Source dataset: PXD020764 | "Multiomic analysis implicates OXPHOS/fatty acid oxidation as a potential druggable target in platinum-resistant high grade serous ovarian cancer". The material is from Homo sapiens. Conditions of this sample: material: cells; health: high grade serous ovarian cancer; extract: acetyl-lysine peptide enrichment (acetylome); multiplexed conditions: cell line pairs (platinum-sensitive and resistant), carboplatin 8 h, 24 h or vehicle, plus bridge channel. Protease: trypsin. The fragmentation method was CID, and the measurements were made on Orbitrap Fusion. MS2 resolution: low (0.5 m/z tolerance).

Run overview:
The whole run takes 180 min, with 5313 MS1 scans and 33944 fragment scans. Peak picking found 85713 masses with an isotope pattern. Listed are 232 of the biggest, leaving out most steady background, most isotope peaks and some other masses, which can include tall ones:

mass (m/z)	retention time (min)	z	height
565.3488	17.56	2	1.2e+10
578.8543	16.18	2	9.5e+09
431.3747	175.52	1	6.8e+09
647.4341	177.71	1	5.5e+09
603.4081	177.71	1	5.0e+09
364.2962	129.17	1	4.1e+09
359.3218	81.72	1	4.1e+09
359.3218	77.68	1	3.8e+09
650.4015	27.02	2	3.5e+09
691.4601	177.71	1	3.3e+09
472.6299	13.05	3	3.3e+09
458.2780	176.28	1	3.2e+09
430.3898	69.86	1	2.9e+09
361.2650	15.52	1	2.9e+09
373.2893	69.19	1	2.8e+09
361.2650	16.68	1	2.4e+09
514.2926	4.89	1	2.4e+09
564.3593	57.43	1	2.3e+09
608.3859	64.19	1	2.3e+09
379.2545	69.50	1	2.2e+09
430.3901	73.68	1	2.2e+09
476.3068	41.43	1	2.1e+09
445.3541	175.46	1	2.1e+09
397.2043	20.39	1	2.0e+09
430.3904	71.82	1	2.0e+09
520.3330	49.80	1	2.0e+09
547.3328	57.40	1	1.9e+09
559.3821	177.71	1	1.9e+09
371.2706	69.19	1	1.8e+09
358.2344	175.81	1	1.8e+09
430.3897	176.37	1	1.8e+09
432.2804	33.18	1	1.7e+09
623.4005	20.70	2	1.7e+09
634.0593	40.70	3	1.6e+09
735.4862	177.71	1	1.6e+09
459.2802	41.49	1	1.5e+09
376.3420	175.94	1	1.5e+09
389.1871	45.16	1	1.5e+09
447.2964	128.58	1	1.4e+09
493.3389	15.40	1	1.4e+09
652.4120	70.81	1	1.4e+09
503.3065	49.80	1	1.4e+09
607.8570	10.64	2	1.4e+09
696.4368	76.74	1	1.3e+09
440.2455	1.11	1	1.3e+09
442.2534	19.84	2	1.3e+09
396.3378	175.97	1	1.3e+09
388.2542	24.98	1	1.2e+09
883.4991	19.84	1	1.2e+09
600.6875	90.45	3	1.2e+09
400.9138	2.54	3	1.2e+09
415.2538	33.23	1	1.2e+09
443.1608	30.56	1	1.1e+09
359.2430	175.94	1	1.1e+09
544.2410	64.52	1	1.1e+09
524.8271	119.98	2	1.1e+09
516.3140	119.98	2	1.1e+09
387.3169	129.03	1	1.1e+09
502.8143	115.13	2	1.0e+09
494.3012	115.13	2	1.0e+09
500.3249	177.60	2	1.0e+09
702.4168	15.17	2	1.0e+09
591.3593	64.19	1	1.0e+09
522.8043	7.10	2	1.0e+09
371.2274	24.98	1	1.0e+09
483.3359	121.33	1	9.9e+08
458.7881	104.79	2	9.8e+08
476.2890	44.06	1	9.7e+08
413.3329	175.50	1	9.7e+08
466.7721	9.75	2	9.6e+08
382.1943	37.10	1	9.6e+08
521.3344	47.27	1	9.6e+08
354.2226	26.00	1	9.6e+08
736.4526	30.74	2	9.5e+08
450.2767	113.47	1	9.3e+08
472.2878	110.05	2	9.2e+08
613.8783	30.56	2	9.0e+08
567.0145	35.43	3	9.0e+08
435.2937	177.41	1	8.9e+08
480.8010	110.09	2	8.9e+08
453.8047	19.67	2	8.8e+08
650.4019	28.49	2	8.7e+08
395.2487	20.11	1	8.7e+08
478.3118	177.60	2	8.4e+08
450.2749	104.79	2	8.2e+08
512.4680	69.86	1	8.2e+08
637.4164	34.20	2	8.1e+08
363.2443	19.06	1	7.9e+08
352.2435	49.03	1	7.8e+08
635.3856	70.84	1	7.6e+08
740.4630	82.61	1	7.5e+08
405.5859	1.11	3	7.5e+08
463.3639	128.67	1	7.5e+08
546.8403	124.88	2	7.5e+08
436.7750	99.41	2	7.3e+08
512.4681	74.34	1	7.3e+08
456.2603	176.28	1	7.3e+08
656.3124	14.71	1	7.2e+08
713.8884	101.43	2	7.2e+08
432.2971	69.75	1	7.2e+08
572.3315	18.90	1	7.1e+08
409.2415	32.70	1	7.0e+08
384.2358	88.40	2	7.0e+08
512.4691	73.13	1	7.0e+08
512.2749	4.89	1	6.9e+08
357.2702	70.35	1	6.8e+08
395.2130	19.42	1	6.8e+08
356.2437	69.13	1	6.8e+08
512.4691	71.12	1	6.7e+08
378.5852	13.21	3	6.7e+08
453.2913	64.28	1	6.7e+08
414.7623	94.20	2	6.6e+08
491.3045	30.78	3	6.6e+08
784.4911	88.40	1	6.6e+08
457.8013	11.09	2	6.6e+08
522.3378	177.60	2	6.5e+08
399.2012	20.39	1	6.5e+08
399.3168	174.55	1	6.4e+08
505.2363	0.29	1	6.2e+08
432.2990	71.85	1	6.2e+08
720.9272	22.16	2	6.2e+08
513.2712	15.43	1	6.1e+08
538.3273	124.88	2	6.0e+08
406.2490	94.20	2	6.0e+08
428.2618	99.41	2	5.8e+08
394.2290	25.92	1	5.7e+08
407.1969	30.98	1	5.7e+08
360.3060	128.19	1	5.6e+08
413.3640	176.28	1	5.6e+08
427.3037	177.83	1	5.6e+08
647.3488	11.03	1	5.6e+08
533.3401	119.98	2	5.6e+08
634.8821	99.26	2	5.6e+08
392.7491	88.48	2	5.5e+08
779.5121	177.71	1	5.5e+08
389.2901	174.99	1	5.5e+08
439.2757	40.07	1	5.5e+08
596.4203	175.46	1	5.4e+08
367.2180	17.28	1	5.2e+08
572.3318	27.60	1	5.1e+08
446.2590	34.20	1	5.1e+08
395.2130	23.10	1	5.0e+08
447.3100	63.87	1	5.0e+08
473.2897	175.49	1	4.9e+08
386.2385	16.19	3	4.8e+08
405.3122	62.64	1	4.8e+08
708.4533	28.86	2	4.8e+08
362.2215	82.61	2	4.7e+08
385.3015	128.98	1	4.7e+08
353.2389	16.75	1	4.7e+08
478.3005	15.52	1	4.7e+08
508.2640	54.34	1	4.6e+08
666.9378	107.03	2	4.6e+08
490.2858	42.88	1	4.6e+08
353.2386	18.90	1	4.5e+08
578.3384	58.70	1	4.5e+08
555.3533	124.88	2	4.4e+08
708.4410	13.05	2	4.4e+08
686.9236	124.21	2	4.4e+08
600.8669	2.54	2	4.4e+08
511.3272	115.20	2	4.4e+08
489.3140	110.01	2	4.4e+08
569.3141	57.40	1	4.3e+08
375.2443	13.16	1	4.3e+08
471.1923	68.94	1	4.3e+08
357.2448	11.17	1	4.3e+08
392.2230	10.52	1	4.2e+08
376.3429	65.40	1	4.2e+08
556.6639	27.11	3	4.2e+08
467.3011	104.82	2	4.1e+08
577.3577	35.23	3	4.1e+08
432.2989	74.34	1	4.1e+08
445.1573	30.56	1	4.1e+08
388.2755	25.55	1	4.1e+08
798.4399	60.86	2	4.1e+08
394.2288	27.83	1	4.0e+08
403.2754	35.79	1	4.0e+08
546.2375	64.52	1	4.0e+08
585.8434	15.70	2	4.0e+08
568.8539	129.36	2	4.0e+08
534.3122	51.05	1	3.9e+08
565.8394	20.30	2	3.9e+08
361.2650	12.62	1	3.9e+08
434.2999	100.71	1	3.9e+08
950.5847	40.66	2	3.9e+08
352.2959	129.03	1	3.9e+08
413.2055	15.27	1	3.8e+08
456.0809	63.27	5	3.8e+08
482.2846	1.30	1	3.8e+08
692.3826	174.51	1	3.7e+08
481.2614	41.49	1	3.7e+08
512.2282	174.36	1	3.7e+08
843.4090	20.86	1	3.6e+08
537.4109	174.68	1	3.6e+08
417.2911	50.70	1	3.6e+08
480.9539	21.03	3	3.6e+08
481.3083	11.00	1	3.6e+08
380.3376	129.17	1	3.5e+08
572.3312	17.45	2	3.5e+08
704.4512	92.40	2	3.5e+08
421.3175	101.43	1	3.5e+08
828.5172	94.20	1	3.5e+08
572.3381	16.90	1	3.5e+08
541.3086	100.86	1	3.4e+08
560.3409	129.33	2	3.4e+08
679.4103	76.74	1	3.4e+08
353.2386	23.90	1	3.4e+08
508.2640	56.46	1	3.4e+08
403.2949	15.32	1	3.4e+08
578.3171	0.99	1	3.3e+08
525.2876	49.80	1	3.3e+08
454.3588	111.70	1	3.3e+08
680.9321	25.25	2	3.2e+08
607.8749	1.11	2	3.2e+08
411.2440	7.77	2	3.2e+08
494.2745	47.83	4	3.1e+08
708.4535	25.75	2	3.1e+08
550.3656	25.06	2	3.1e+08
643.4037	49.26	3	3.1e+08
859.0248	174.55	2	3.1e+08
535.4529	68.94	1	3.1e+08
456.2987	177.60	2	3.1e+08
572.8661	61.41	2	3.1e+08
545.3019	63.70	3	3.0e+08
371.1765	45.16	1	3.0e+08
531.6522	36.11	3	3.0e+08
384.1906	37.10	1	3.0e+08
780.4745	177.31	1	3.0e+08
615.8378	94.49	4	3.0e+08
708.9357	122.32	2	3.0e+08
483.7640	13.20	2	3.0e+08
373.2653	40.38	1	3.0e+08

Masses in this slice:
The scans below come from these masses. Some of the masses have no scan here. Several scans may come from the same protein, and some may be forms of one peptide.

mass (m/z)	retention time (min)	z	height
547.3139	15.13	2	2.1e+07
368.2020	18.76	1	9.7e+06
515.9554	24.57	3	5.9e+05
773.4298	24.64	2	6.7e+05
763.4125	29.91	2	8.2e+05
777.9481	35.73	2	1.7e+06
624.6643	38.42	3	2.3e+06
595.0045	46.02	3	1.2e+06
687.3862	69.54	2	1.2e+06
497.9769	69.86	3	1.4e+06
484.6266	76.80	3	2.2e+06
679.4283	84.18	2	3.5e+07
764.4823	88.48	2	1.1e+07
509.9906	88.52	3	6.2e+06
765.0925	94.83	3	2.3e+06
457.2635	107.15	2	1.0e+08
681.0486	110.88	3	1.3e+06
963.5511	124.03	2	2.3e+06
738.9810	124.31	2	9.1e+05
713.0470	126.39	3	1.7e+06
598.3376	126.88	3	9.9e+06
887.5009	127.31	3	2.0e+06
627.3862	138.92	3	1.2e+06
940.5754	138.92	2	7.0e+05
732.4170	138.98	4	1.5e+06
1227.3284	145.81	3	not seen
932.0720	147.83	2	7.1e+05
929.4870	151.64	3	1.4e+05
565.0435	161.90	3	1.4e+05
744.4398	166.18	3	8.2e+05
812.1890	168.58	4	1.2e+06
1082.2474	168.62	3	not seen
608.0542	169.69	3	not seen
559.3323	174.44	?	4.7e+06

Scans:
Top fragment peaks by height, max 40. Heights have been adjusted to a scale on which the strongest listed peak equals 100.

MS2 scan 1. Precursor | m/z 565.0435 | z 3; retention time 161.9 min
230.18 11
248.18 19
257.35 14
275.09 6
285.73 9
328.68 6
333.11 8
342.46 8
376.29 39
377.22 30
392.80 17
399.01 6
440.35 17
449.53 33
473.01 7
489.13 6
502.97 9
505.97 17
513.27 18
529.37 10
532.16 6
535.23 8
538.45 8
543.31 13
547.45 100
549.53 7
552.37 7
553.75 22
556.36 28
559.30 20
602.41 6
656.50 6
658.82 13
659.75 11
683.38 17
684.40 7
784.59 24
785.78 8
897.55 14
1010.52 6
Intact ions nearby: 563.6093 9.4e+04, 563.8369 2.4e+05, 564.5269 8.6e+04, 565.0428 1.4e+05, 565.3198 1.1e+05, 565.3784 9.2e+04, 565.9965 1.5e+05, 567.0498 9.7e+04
Top candidate: [TMT6plex]-VTLLQLLLGHK[TMT6plex], very high, 99%
Protein: Nuclear receptor-interacting protein 1 (NRIP1, P48552)
Peak annotations:
- y2(2+), 257.35
- y3(2+), 285.73
- b4(2+), 328.68
- y4(2+), 342.46
- y1, 376.29
- b5(2+), 392.80
- y5(2+), 399.01
- b6-H2O(2+), 440.35
- b6(2+), 449.53
- b7(2+), 505.97
- y2, 513.27
- b3, 543.31
- y3-H2O, 552.37
- parent-H2O(3+), 559.30
- b4, 656.50
- y4, 683.38
- y4 isotope, 684.40
- b5, 784.59
- b5 isotope, 785.78
- b6, 897.55
- b7, 1010.52

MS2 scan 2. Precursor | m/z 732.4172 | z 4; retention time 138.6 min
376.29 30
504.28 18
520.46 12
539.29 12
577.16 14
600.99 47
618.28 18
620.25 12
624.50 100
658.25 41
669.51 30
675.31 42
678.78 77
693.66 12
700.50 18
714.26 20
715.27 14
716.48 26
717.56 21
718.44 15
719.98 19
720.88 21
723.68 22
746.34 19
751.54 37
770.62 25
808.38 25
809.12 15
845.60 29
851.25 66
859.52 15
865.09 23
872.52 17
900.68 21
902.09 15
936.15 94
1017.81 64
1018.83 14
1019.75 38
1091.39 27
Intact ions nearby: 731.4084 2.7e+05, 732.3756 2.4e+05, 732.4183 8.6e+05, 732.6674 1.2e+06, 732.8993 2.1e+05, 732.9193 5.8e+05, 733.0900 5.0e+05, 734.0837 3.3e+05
Top candidate: [TMT6plex]-VLHNQLVLFHNAIAAYFAGNQK[TMT6plex], very high, 99%
Protein: Arfaptin-1 (ARFIP1, P53367)
Peak annotations:
- y1, 376.29
- y2, 504.28
- b13(3+), 577.16
- b14(3+), 600.99
- y3, 618.28
- b15(3+), 624.50
- y4, 675.31
- b16(3+), 678.78
- y5, 746.34
- b18(3+), 751.54
- b19(3+), 770.62
- b12(2+) or b20(3+), 808.38
- b21(3+), 851.25
- b13(2+), 865.09
- b14(2+), 900.68
- b15(2+), 936.15
- b16(2+), 1017.81
- b17(2+), 1091.39

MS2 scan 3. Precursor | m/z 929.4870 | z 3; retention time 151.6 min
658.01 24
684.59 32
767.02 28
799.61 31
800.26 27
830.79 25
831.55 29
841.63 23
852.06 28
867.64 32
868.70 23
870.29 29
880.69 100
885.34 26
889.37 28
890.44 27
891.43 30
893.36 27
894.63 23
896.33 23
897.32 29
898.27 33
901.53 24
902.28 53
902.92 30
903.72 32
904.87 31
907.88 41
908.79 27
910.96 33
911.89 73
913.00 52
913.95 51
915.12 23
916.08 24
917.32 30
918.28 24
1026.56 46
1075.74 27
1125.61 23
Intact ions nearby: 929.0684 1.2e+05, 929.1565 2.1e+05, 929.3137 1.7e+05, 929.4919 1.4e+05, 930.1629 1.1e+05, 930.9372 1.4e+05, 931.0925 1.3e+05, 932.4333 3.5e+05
Top candidate: [TMT6plex]-IVVFVDMGHSAFQ[Deamidated]VSAC[Carbamidomethyl]AFNK[TMT6plex], very low, 35%; else [TMT6plex]-IVVFVDMGHSAFQVSAC[Carbamidomethyl]AFNK[TMT6plex] at M+1, very low, 10%
A deamidated peptide is hard to tell from a heavier isotope of the unmodified one.
Protein: Heat shock protein 105 kDa (HSPH1, Q92598), if the peptide is right
Peak annotations (best match):
- b10(2+), 658.01
- b12(2+), 767.02
- b13(2+), 831.55
- y7, 1026.56
- b18(2+), 1075.74
- y8, 1125.61

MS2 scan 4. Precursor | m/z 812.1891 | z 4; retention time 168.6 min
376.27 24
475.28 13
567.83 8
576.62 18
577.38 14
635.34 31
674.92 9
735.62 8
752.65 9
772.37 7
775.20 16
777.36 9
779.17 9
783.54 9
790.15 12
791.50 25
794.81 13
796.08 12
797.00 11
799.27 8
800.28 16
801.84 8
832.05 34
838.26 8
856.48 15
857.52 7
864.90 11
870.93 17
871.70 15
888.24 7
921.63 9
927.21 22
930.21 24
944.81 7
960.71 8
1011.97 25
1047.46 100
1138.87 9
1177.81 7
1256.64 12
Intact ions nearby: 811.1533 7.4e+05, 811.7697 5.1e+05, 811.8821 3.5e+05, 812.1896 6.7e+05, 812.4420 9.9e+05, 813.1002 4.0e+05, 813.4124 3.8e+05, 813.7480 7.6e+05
Top candidate: [TMT6plex]-LLEQFVC[Carbamidomethyl]AHTGIIFYAPYTGVC[Carbamidomethyl]VK[TMT6plex] at M+1, high, 85%; else [TMT6plex]-LLEQ[Deamidated]FVC[Carbamidomethyl]AHTGIIFYAPYTGVC[Carbamidomethyl]VK[TMT6plex], very low, 5%
A deamidated peptide is hard to tell from a heavier isotope of the unmodified one.
Protein: Small ribosomal subunit protein mS40 (MRPS18B, Q9Y676)
Peak annotations (best match):
- y1, 376.27
- y2, 475.28
- y3, 635.34
- y5, 791.50
- y19(3+), 796.08
- b12(2+), 800.28
- b13(2+), 856.48
- b14(2+), 930.21
- b15(2+), 1011.97
- b16(2+), 1047.46
- b20(2+), 1256.64

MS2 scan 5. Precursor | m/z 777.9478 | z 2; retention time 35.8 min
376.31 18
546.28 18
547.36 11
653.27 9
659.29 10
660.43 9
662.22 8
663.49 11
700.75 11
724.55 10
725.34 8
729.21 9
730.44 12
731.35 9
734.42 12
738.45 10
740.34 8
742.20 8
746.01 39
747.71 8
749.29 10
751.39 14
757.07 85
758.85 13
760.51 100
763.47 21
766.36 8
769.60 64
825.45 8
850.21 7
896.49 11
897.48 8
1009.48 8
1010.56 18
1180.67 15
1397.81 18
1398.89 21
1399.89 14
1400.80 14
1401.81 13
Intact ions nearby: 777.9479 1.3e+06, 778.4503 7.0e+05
Top candidate: [TMT6plex]-GSSNSYAIK[Acetyl]K[TMT6plex], very high, 99%
Protein: Small ribosomal subunit protein uS7 (RPS5, P46782)
Peak annotations:
- y1, 376.31
- y2, 546.28
- y3, 659.29
- b5, 662.22
- y4, 730.44
- b6, 825.45
- b7, 896.49
- b7 isotope, 897.48
- b8, 1009.48

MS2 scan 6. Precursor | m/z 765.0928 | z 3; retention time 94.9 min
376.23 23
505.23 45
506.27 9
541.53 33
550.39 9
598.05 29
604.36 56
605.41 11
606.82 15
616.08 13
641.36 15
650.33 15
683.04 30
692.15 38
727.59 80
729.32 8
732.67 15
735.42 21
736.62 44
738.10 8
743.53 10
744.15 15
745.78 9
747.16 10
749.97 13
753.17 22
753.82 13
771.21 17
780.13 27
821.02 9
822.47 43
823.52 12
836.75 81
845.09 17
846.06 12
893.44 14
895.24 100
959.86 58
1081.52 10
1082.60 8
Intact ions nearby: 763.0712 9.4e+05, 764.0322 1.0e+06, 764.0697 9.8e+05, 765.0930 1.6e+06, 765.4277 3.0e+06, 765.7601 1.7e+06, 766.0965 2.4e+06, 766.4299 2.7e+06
Top candidate: [TMT6plex]-VNTHGIFTISTASMVEK[TMT6plex], very high, 99%
Protein: Heat shock protein 105 kDa (HSPH1, Q92598)
Peak annotations:
- y1, 376.23
- y2, 505.23
- y2 isotope, 506.27
- y8(2+), 541.53
- b8(2+), 550.39
- y9(2+) or b9-H2O(2+), 598.05
- y3, 604.36
- y3 isotope, 605.41
- b9(2+), 606.82
- b10-H2O(2+), 641.36
- b10(2+), 650.33
- b12-H2O(2+), 727.59
- y4, 735.42
- b12(2+), 736.62
- b13(2+), 780.13
- y5, 822.47
- y5 isotope, 823.52
- y6, 893.44
- b15(2+), 895.24
- b16(2+), 959.86
- y8, 1081.52
- y8 isotope, 1082.60

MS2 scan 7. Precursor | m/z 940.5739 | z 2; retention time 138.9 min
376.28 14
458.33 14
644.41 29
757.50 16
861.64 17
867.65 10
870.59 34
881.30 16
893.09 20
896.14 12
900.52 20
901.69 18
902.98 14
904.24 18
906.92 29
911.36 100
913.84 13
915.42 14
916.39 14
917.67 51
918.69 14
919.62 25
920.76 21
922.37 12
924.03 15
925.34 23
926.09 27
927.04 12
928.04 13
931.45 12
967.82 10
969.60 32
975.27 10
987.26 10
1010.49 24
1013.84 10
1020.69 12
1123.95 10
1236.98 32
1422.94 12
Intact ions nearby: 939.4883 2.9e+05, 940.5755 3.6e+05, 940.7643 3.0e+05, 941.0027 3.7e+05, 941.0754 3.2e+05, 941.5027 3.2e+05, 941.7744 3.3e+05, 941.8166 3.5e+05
Top candidate: [TMT6plex]-LDADLLVPASVK[Acetyl]VLR, high, 90%
Protein: PH-interacting protein (PHIP, Q8WWQ0)
Peak annotations:
- b2, 458.33
- b4, 644.41
- b5, 757.50
- b6, 870.59
- parent-H2O(2+), 931.45
- b7, 969.60
- y11, 1236.98
- y13, 1422.94

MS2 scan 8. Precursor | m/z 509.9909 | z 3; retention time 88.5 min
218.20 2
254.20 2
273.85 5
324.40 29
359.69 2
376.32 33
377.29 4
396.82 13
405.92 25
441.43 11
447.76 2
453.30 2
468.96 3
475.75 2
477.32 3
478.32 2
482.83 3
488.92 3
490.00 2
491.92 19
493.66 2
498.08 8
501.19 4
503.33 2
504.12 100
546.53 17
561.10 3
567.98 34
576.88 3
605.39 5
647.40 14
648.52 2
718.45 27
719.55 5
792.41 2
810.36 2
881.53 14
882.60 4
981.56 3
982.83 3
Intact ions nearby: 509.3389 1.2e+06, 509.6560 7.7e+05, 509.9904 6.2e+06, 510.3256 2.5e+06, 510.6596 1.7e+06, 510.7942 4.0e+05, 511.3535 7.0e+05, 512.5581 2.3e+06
Top candidate: [TMT6plex]-IVYLYTK[Acetyl]K[TMT6plex], very high, 99%
Protein: Large ribosomal subunit protein eL34 (RPL34, P49207)
Peak annotations:
- y2(2+), 273.85
- y3(2+), 324.40
- b4(2+), 359.69
- y1, 376.32
- y1 isotope, 377.29
- y4-H2O(2+), 396.82
- y4(2+), 405.92
- b5(2+), 441.43
- y5-H2O(2+), 453.30
- b6-H2O(2+), 482.83
- b6(2+), 491.92
- parent-H2O(3+), 504.12
- y2, 546.53
- b7-H2O(2+), 567.98
- b7(2+), 576.88
- b3, 605.39
- y3, 647.40
- y3 isotope, 648.52
- b4, 718.45
- b4 isotope, 719.55
- b5, 881.53
- b5 isotope, 882.60

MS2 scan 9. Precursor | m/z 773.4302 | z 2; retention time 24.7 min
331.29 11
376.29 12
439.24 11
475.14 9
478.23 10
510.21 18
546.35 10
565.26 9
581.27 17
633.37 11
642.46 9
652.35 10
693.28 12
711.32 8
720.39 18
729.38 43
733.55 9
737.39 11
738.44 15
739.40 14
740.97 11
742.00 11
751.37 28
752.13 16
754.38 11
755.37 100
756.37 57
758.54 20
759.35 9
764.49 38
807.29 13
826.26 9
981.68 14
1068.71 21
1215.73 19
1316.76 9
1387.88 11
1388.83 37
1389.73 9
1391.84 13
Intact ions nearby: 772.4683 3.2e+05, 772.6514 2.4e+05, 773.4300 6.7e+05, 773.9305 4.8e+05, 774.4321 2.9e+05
Top candidate: [TMT6plex]-TFSSSSSSK[Acetyl]K[TMT6plex], very high, 99%
Protein: Smoothelin (SMTN, P53814)
Peak annotations:
- b1, 331.29
- y1, 376.29
- b2, 478.23
- y2, 546.35
- b3, 565.26
- y3, 633.37
- b4, 652.35
- y4, 720.39
- parent-H2O(2+), 764.49
- y5, 807.29
- b6, 826.26
- y7, 981.68
- y8, 1068.71
- y9, 1215.73

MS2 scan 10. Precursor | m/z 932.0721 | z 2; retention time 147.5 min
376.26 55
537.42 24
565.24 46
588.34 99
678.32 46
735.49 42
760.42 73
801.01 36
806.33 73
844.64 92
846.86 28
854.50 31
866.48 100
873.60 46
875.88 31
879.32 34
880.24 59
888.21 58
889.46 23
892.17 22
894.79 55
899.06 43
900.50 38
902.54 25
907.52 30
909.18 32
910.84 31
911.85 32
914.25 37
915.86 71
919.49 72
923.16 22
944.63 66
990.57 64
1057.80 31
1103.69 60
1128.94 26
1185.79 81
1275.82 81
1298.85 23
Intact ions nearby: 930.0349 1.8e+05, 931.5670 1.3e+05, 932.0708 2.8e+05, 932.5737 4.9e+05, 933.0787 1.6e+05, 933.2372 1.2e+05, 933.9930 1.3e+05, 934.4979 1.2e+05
Top candidate: [TMT6plex]-TSFIGAIAIGDLVK[TMT6plex], very high, 99%
Protein: T-complex protein 1 subunit beta (CCT2, P78371)
Peak annotations:
- y1, 376.26
- a3, 537.42
- b3, 565.24
- y3, 588.34
- b4, 678.32
- b5, 735.49
- y5, 760.42
- b6, 806.33
- y6, 873.60
- b7-NH3, 902.54
- b7, 919.49
- parent-H2O(2+), 923.16
- y7, 944.63
- b8, 990.57
- y8, 1057.80
- b9, 1103.69
- y9, 1128.94
- y10, 1185.79
- b11, 1275.82
- y11, 1298.85

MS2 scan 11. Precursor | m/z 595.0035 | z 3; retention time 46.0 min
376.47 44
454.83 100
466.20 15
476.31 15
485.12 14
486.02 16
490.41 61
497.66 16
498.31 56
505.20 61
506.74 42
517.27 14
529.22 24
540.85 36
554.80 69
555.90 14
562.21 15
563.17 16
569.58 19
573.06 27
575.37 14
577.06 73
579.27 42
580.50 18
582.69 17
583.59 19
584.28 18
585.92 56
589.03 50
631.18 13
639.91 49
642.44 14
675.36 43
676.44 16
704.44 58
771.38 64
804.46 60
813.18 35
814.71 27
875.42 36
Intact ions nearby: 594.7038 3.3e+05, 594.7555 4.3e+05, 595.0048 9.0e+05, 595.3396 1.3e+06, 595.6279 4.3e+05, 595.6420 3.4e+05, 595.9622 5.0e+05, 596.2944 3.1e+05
Top candidate: [TMT6plex]-VAEIEHAEK[Acetyl]EK[TMT6plex], very high, 99%
Protein: T-complex protein 1 subunit beta (CCT2, P78371)
Peak annotations:
- b6(2+), 454.83
- b7(2+), 490.41
- y2, 505.20
- y6(2+), 506.74
- b3, 529.22
- b8(2+), 554.80
- y7-H2O(2+), 562.21
- parent-H2O(3+), 589.03
- b9(2+), 639.91
- b4, 642.44
- y3, 675.36
- y3 isotope, 676.44
- b10(2+), 704.44
- b5, 771.38
- y4, 804.46
- y5, 875.42

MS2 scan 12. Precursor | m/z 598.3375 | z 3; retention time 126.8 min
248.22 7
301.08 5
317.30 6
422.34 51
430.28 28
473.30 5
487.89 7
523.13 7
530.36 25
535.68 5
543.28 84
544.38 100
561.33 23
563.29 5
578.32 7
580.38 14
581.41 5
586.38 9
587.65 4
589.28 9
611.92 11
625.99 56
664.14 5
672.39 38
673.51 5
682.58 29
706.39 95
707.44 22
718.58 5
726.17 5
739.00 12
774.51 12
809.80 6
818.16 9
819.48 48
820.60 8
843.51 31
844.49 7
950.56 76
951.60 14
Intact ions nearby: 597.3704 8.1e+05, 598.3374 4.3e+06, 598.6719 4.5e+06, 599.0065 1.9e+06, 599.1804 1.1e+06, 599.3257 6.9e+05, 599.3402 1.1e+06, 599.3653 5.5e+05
Top candidate: [TMT6plex]-LTVEFMHYIIAAR, very high, 99%
Protein: Pescadillo homolog (PES1, O00541)
Peak annotations:
- y3, 317.30
- y7(2+), 422.34
- y4, 430.28
- y8(2+), 487.89
- y5 or b3, 543.28
- b7(2+), 544.38
- y9(2+), 561.33
- y10(2+) or b8(2+), 625.99
- b4, 672.39
- b4 isotope, 673.51
- b9(2+), 682.58
- y6, 706.39
- y6 isotope, 707.44
- b10(2+), 739.00
- b11(2+), 774.51
- b12(2+), 809.80
- b5, 819.48
- b5 isotope, 820.60
- y7, 843.51
- y7 isotope, 844.49
- b6, 950.56
- b6 isotope, 951.60

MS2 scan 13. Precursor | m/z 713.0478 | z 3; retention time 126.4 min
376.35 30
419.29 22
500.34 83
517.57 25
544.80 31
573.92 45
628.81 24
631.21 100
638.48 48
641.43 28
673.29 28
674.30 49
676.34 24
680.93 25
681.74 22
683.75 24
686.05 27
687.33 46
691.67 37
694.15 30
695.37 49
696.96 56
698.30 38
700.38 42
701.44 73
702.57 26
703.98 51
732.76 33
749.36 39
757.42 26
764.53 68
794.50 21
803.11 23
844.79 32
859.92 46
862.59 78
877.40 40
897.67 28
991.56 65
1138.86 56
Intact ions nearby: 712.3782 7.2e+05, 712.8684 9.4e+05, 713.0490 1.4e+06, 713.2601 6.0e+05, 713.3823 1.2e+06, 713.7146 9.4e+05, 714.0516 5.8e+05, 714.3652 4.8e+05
Top candidate: [TMT6plex]-LYVGSLHFNITEDMLR, high, 95%
Protein: RNA-binding protein 39 (RBM39, Q14498) (or a close relative)
Peak annotations:
- y3, 419.29
- b7(2+), 500.34
- y14(3+), 544.80
- b8(2+), 573.92
- b9(2+), 631.21
- y10(2+), 638.48
- y11-H2O(2+), 686.05
- b10(2+), 687.33
- b5, 749.36
- y6, 764.53
- b13(2+), 859.92
- b6, 862.59
- y7, 877.40
- y8, 991.56
- y9, 1138.86

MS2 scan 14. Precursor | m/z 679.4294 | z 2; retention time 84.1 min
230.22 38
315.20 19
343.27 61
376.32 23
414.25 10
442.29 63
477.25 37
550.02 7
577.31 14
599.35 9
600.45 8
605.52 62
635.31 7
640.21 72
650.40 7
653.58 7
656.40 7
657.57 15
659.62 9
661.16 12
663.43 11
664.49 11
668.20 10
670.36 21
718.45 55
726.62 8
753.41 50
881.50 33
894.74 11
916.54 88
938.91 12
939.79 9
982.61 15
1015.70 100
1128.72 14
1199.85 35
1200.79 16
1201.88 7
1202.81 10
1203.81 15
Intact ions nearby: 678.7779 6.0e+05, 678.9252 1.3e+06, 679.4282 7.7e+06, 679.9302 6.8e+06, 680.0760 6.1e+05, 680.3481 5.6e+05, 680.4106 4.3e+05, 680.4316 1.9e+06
Compared with scan 8, the neutral mass is about 170.11 Da lighter. Shared peaks include scan 8's b3, b4, b5 and y1. Moved by the same mass: that scan's y3 to 477.25 (y2 here).
Top candidate: [TMT6plex]-IVYLYTK[TMT6plex], very high, 99%
Protein: Large ribosomal subunit protein eL34 (RPL34, P49207)
Peak annotations:
- a1, 315.20
- b1, 343.27
- y1, 376.32
- a2, 414.25
- b2, 442.29
- y2, 477.25
- a3, 577.31
- b3, 605.52
- y3, 640.21
- parent-H2O(2+), 670.36
- b4, 718.45
- y4, 753.41
- b5, 881.50
- y5, 916.54
- b6, 982.61
- y6, 1015.70

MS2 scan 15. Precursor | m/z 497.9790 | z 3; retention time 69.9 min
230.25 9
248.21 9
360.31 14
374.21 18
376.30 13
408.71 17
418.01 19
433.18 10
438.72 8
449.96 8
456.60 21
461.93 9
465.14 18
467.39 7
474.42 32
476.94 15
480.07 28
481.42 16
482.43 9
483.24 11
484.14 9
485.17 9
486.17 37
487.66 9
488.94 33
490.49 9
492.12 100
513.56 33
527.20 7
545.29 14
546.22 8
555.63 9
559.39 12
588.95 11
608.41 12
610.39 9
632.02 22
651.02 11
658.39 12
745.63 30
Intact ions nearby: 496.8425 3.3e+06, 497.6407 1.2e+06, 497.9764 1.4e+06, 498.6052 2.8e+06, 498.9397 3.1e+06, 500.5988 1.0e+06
Top candidate: [TMT6plex]-IGLPHSIK[Acetyl]LSR, very high, 99%
Protein: RNA-binding protein 39 (RBM39, Q14498)
Peak annotations:
- b5(2+), 374.21
- b6(2+), 418.01
- b7(2+), 474.42
- y8(2+), 490.49
- parent-H2O(3+), 492.12
- b3, 513.56
- y4-H2O, 527.20
- y4, 545.29
- b8(2+), 559.39
- b4, 610.39
- y5, 658.39
- y6, 745.63

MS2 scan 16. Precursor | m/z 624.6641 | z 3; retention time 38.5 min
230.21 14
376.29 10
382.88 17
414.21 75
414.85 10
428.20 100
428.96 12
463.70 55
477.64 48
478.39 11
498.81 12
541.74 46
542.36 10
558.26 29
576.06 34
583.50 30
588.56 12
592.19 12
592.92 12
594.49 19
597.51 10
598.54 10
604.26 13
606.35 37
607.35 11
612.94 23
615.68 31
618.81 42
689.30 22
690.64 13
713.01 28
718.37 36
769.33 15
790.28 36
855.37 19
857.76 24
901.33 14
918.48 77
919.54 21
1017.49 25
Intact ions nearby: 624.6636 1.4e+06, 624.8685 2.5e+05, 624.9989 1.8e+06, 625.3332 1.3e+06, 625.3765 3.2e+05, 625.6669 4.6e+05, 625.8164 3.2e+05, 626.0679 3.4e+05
Top candidate: [TMT6plex]-TGK[Acetyl]C[Carbamidomethyl]HVQTIQLC[Carbamidomethyl]R, very high, 99%
Protein: Pescadillo homolog (PES1, O00541)
Peak annotations:
- b5(2+), 428.20
- b6(2+), 477.64
- b7(2+), 541.74
- b3, 558.26
- y4, 576.06
- b8(2+), 592.19
- parent-H2O(3+), 618.81
- y5, 689.30
- b10(2+), 713.01
- b4, 718.37
- b11(2+), 769.33
- y6, 790.28
- b5, 855.37
- y7, 918.48
- y7 isotope, 919.54
- y8, 1017.49

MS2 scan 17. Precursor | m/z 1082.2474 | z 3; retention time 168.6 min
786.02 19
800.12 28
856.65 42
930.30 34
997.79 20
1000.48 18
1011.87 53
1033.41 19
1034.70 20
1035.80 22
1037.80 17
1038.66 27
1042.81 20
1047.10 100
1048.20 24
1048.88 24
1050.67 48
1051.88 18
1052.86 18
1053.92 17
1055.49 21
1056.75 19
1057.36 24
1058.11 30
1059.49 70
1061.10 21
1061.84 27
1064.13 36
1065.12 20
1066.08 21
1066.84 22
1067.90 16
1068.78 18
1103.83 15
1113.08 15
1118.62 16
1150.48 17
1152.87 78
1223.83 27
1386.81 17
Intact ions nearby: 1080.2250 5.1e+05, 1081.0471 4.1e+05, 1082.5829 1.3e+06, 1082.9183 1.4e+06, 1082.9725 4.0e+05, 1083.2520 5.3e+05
Top candidate: [TMT6plex]-LLEQFVC[Carbamidomethyl]AHTGIIFYAPYTGVC[Carbamidomethyl]VK[TMT6plex], high, 90%
Protein: Small ribosomal subunit protein mS40 (MRPS18B, Q9Y676)
Peak annotations:
- b12(2+), 800.12
- b13(2+), 856.65
- b14(2+), 930.30
- b15(2+), 1011.87
- b16(2+), 1047.10
- y8, 1152.87
- y9, 1223.83
- y10, 1386.81

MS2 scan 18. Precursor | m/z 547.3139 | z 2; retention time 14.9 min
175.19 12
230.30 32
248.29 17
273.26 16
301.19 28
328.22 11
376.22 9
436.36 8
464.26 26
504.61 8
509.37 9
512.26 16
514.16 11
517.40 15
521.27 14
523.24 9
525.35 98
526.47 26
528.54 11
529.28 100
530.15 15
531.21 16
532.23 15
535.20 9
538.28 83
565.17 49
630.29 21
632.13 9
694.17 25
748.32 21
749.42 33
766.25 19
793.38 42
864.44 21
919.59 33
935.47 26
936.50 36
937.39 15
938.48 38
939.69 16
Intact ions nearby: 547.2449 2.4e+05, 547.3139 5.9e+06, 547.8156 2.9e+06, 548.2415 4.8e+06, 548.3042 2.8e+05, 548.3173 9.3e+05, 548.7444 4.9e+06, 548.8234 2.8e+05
Top candidate: [TMT6plex]-AYTPSK[Acetyl]R, very high, 99%
Protein: PH-interacting protein (PHIP, Q8WWQ0)
Peak annotations:
- y1, 175.19
- a1, 273.26
- b1, 301.19
- y2-NH3, 328.22
- a2, 436.36
- b2, 464.26
- y4-NH3, 512.26
- y4, 529.28
- y4 isotope, 530.15
- parent-H2O(2+), 538.28
- b3, 565.17
- y5, 630.29
- b5, 749.42
- y6, 793.38
- b6, 919.59

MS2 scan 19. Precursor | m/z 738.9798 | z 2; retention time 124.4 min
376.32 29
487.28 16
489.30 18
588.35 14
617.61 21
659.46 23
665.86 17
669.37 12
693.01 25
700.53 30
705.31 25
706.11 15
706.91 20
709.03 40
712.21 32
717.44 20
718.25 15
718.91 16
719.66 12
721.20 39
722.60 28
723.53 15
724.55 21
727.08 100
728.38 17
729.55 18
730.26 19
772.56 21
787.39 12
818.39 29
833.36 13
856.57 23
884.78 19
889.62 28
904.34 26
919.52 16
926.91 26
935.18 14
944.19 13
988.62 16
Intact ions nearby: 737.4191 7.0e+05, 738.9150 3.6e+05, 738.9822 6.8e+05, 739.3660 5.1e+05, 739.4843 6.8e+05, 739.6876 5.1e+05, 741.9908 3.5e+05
Top candidate: [TMT6plex]-SGLAFLAVIK[TMT6plex], very high, 99%
Protein: Calmin (CLMN, Q96JQ2)
Peak annotations:
- y1, 376.32
- b3, 487.28
- y2, 489.30
- y3, 588.35
- y4, 659.46
- b5, 705.31
- parent-H2O(2+), 730.26
- y5, 772.56
- b6, 818.39
- b7, 889.62
- y6, 919.52
- b8, 988.62

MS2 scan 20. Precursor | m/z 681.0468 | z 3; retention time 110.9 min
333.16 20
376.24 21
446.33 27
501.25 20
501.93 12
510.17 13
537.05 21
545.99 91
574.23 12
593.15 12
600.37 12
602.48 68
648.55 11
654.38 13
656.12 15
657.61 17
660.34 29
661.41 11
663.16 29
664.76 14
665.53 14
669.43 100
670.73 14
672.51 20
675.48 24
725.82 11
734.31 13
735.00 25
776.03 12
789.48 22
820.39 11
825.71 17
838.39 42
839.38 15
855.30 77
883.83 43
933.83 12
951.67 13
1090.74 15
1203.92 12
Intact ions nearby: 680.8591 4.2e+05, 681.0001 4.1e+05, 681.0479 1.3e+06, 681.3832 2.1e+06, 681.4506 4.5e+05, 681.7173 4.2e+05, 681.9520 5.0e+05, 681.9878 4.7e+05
Top candidate: [TMT6plex]-ASVLFNTGALYTQIGTR, high, 90%
Protein: Rhophilin-2 (RHPN2, Q8IUC4)
Peak annotations:
- y3, 333.16
- y4, 446.33
- b9-H2O(2+), 537.05
- b9(2+), 545.99
- y5, 574.23
- b4, 600.37
- b10(2+), 602.48
- y6, 675.48
- b12(2+), 734.31
- b13-H2O(2+), 789.48
- y7-H2O, 820.39
- y7, 838.39
- y7 isotope, 839.38
- b14(2+), 855.30
- b15(2+), 883.83
- y8, 951.67
- b9, 1090.74
- b10, 1203.92

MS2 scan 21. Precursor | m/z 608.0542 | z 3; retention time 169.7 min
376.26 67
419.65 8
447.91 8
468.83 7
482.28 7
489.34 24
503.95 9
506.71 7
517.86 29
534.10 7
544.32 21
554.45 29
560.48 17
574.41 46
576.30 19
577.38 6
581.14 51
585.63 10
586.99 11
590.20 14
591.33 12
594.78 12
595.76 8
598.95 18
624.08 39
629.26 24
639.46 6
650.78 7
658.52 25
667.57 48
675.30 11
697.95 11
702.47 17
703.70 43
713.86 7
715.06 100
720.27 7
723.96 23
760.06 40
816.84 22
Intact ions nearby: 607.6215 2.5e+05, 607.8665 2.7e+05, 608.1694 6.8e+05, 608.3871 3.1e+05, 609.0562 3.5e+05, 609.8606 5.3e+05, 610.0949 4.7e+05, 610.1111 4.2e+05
Top candidate: [TMT6plex]-LFSSSLVAIVSLK[TMT6plex], high, 90%
Protein: WD repeat domain phosphoinositide-interacting protein 2 (WIPI2, Q9Y4P8)
Peak annotations:
- y1, 376.26
- b7(2+), 482.28
- y2, 489.34
- b8(2+), 517.86
- b9(2+), 574.41
- y3, 576.30
- b10(2+), 624.08
- b11(2+), 667.57
- y4, 675.30
- b12-H2O(2+), 715.06
- b12(2+), 723.96

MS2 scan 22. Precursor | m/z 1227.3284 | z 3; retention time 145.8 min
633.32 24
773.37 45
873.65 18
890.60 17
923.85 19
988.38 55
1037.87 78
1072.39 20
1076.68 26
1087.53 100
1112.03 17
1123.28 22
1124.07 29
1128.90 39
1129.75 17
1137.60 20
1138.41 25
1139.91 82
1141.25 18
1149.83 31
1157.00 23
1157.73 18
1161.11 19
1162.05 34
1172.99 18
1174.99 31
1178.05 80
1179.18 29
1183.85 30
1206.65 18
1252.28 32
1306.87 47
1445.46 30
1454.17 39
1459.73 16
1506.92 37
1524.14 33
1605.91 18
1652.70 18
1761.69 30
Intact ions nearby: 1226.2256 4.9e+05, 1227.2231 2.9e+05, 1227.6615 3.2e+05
Top candidate: [TMT6plex]-MLLADQGQSWK[TMT6plex]EEVVTVETWQEGSLK[TMT6plex] at M+1, very low, 35%; else [TMT6plex]-MLLADQGQ[Deamidated]SWK[TMT6plex]EEVVTVETWQEGSLK[TMT6plex], very low, 25%; else [TMT6plex]-MLLADQ[Deamidated]GQSWK[TMT6plex]EEVVTVETWQEGSLK[TMT6plex], very low, 20%
Protein: Glutathione S-transferase P (GSTP1, P09211)
Peak annotations (best match):
- y4, 633.32
- b5, 773.37
- y6-NH3 or a6, 873.65
- y6, 890.60
- b12(2+), 923.85
- b13(2+), 988.38
- b14(2+), 1037.87
- y7, 1076.68
- b15(2+), 1087.53
- b16-H2O(2+), 1128.90
- b16(2+), 1137.60
- y16(2+), 1161.11
- y9, 1306.87
- y21(2+), 1454.17
- b21(2+), 1459.73
- y11, 1506.92
- b22(2+), 1524.14
- y12, 1605.91
- b25(2+), 1652.70

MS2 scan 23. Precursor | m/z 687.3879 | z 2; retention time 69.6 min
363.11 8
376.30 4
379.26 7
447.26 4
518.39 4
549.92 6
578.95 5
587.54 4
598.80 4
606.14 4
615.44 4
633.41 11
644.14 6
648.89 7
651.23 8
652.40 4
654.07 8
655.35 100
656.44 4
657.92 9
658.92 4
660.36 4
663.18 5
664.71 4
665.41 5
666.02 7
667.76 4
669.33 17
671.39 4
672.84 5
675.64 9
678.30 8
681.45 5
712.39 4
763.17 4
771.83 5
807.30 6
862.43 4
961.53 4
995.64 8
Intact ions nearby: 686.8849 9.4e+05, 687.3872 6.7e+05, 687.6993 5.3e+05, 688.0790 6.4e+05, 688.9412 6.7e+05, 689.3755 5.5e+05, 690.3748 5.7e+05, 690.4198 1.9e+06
Top candidate: unidentified

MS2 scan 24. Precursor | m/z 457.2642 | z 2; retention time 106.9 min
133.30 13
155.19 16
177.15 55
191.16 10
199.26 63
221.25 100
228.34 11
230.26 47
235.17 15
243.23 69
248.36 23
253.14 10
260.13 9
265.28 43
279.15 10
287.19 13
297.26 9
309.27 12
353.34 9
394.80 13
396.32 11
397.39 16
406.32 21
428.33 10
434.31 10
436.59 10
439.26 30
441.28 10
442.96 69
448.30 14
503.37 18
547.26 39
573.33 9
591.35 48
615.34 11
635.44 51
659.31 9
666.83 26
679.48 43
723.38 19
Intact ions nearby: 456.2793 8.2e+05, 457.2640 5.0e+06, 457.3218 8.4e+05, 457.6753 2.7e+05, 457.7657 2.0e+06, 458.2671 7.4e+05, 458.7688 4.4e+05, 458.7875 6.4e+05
Top candidate: none found

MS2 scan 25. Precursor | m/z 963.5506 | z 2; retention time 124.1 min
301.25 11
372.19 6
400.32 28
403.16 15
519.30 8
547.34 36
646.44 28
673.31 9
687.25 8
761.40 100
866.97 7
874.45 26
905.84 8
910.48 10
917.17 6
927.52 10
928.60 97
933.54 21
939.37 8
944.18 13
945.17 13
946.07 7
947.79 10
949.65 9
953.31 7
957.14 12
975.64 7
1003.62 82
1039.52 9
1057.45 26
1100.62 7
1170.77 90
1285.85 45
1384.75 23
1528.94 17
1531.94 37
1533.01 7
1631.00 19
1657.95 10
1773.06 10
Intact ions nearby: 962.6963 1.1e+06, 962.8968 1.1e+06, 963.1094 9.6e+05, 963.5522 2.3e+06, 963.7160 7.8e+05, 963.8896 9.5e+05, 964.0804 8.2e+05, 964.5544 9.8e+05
Top candidate: unidentified

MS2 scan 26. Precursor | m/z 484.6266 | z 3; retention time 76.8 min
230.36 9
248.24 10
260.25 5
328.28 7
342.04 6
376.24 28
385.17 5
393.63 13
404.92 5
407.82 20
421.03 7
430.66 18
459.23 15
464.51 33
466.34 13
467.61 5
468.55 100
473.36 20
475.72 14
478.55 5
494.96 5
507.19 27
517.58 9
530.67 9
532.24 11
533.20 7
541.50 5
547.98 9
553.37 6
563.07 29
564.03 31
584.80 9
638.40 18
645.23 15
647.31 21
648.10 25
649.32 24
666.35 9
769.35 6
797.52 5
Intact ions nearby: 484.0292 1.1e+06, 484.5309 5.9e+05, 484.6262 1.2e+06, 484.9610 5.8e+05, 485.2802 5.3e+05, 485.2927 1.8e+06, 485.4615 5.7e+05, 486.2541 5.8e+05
Top candidate: [TMT6plex]-RLAIMMMK[TMT6plex], very high, 99%
Protein: Pescadillo homolog (PES1, O00541)
Peak annotations:
- y1, 376.24
- y4(2+), 385.17
- b5(2+), 407.82
- b6-H2O(2+), 464.51
- b6(2+), 473.36
- y2, 507.19
- b3-NH3, 553.37
- y3, 638.40
- y4, 769.35
- b5-NH3, 797.52

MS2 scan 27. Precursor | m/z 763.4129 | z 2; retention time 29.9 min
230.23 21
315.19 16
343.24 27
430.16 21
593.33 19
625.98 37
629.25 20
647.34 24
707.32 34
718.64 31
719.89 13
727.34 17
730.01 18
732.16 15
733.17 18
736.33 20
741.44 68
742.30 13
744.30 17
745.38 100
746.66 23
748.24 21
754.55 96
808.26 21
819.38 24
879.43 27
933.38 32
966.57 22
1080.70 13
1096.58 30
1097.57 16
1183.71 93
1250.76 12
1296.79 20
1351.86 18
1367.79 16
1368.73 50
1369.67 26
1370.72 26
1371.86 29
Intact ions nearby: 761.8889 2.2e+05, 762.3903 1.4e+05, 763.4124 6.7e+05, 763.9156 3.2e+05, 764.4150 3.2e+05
Top candidate: [TMT6plex]-LSYNTASNK[Acetyl]TR, very high, 99%
Protein: Large ribosomal subunit protein eL34 (RPL34, P49207)
Peak annotations:
- a1, 315.19
- b1, 343.24
- b2, 430.16
- b3, 593.33
- b9(2+), 625.98
- y5-H2O, 629.25
- y5, 647.34
- b4, 707.32
- y6, 718.64
- parent-H2O(2+), 754.55
- b5, 808.26
- y7, 819.38
- b6, 879.43
- y8, 933.38
- b7, 966.57
- b8, 1080.70
- y9, 1096.58
- y9 isotope, 1097.57
- y10, 1183.71
- b9, 1250.76
- b10, 1351.86

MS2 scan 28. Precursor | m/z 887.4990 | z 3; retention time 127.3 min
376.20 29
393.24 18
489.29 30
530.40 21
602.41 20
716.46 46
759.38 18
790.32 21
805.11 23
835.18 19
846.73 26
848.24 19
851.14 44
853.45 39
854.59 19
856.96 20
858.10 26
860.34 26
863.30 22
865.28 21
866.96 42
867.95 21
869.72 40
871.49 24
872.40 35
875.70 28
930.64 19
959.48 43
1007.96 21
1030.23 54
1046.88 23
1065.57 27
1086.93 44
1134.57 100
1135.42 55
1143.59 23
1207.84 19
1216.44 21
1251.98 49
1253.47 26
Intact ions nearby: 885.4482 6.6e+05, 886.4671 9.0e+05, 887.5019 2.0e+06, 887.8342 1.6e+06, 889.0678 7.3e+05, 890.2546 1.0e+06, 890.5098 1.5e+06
Top candidate: [TMT6plex]-FVIK[Acetyl]TVSSEDVAEMHNILK[TMT6plex], very high, 99%
Protein: Phosphatidylinositol 5-phosphate 4-kinase type-2 beta (PIP4K2B, P78356)
Peak annotations:
- y1, 376.20
- y2, 489.29
- y3, 602.41
- y4, 716.46
- b4, 759.38
- y13(2+), 851.14
- y5, 853.45
- y5 isotope, 854.59
- b5, 860.34
- b6, 959.48
- b16(2+), 1030.23
- b17(2+), 1086.93
- b18(2+), 1143.59

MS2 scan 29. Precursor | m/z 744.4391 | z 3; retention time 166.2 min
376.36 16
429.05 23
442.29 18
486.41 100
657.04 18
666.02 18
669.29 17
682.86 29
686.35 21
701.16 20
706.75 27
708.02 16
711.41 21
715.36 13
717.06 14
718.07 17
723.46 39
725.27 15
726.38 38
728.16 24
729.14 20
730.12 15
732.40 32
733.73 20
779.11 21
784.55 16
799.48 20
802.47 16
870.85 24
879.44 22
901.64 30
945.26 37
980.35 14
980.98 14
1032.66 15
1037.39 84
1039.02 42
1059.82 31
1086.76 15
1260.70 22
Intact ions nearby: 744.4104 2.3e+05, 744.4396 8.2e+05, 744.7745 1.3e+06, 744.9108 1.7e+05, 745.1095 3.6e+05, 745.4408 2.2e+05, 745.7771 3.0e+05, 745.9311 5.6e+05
Top candidate: [TMT6plex]-IMNLTVMLDTALGK[TMT6plex]PR, very high, 99%
Protein: NudC domain-containing protein 1 (NUDCD1, Q96RS6)
Peak annotations:
- y7(2+), 486.41
- y10-H2O(2+), 657.04
- y10(2+), 666.02
- y4, 686.35
- b11-H2O(2+), 708.02
- y11(2+), 715.36
- b11(2+), 717.06
- b5-H2O, 784.55
- y5, 799.48
- b5, 802.47
- y14(2+), 879.44
- b6, 901.64
- y15(2+), 945.26
- b14(2+), 980.98
- b7, 1032.66
- y8, 1086.76
- b9, 1260.70

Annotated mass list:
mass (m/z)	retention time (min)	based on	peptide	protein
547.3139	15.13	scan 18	[TMT6plex]-AYTPSK[Acetyl]R	PHIP
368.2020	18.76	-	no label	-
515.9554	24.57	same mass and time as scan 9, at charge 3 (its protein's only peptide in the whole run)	[TMT6plex]-TFSSSSSSK[Acetyl]K[TMT6plex]	SMTN (rests on one peptide)
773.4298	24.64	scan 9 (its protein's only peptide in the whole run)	[TMT6plex]-TFSSSSSSK[Acetyl]K[TMT6plex]	SMTN (rests on one peptide)
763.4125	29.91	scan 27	[TMT6plex]-LSYNTASNK[Acetyl]TR	RPL34
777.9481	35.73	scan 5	[TMT6plex]-GSSNSYAIK[Acetyl]K[TMT6plex]	RPS5
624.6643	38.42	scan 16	[TMT6plex]-TGK[Acetyl]C[Carbamidomethyl]HVQTIQLC[Carbamidomethyl]R	PES1
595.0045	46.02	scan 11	[TMT6plex]-VAEIEHAEK[Acetyl]EK[TMT6plex]	CCT2
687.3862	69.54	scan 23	no label	-
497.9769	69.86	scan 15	[TMT6plex]-IGLPHSIK[Acetyl]LSR	RBM39
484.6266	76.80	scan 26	[TMT6plex]-RLAIMMMK[TMT6plex]	PES1
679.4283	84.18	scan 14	[TMT6plex]-IVYLYTK[TMT6plex]	RPL34
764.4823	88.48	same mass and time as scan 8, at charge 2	[TMT6plex]-IVYLYTK[Acetyl]K[TMT6plex]	RPL34
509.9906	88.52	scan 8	[TMT6plex]-IVYLYTK[Acetyl]K[TMT6plex]	RPL34
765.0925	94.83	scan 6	[TMT6plex]-VNTHGIFTISTASMVEK[TMT6plex]	HSPH1
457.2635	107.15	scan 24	likely an ethoxylated polymer, in a series with steps of C2H4O	-
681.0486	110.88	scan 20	[TMT6plex]-ASVLFNTGALYTQIGTR	RHPN2
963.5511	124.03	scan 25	no label	-
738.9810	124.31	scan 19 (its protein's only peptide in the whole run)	[TMT6plex]-SGLAFLAVIK[TMT6plex]	CLMN (rests on one peptide)
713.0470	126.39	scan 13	[TMT6plex]-LYVGSLHFNITEDMLR	RBM39 (or a close relative)
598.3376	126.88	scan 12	[TMT6plex]-LTVEFMHYIIAAR	PES1
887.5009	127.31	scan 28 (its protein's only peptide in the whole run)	[TMT6plex]-FVIK[Acetyl]TVSSEDVAEMHNILK[TMT6plex]	PIP4K2B (rests on one peptide)
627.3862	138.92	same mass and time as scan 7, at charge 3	[TMT6plex]-LDADLLVPASVK[Acetyl]VLR	PHIP
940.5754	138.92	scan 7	[TMT6plex]-LDADLLVPASVK[Acetyl]VLR	PHIP
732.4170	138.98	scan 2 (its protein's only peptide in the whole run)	[TMT6plex]-VLHNQLVLFHNAIAAYFAGNQK[TMT6plex]	ARFIP1 (rests on one peptide)
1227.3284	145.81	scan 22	[TMT6plex]-MLLADQGQSWK[TMT6plex]EEVVTVETWQEGSLK[TMT6plex] at M+1 (modification uncertain)	GSTP1
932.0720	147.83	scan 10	[TMT6plex]-TSFIGAIAIGDLVK[TMT6plex]	CCT2
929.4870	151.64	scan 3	[TMT6plex]-IVVFVDMGHSAFQ[Deamidated]VSAC[Carbamidomethyl]AFNK[TMT6plex] (only a guess)	HSPH1, if the peptide is right
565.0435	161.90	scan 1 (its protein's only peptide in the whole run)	[TMT6plex]-VTLLQLLLGHK[TMT6plex]	NRIP1 (rests on one peptide)
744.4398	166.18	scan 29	[TMT6plex]-IMNLTVMLDTALGK[TMT6plex]PR	NUDCD1
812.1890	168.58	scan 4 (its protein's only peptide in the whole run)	[TMT6plex]-LLEQFVC[Carbamidomethyl]AHTGIIFYAPYTGVC[Carbamidomethyl]VK[TMT6plex] at M+1	MRPS18B (rests on one peptide)
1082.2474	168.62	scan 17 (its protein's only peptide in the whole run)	[TMT6plex]-LLEQFVC[Carbamidomethyl]AHTGIIFYAPYTGVC[Carbamidomethyl]VK[TMT6plex]	MRPS18B (rests on one peptide)
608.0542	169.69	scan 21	[TMT6plex]-LFSSSLVAIVSLK[TMT6plex]	WIPI2
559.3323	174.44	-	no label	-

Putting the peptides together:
- Scans 7 and 18: 2 peptides of PH-interacting protein (PHIP, Q8WWQ0). These scans cover residues 1394-1400 and 1725-1739 of its 1821 residues.
- Scans 8, 14 and 27: 3 peptides of Large ribosomal subunit protein eL34 (RPL34, P49207). These scans cover residues 11-21 and 30-37 of its 117 residues.
- Scans 10 and 11: 2 peptides of T-complex protein 1 subunit beta (CCT2, P78371). These scans cover residues 27-40 and 264-274 of its 535 residues.
- Scans 12, 16 and 26: 3 peptides of Pescadillo homolog (PES1, O00541). These scans cover residues 150-162, 164-176 and 534-541 of its 588 residues.
- Scans 13 and 15: 2 peptides of RNA-binding protein 39 (RBM39, Q14498). These scans cover residues 112-122 and 252-267 of its 530 residues. 1 of the peptides could also come from a close relative.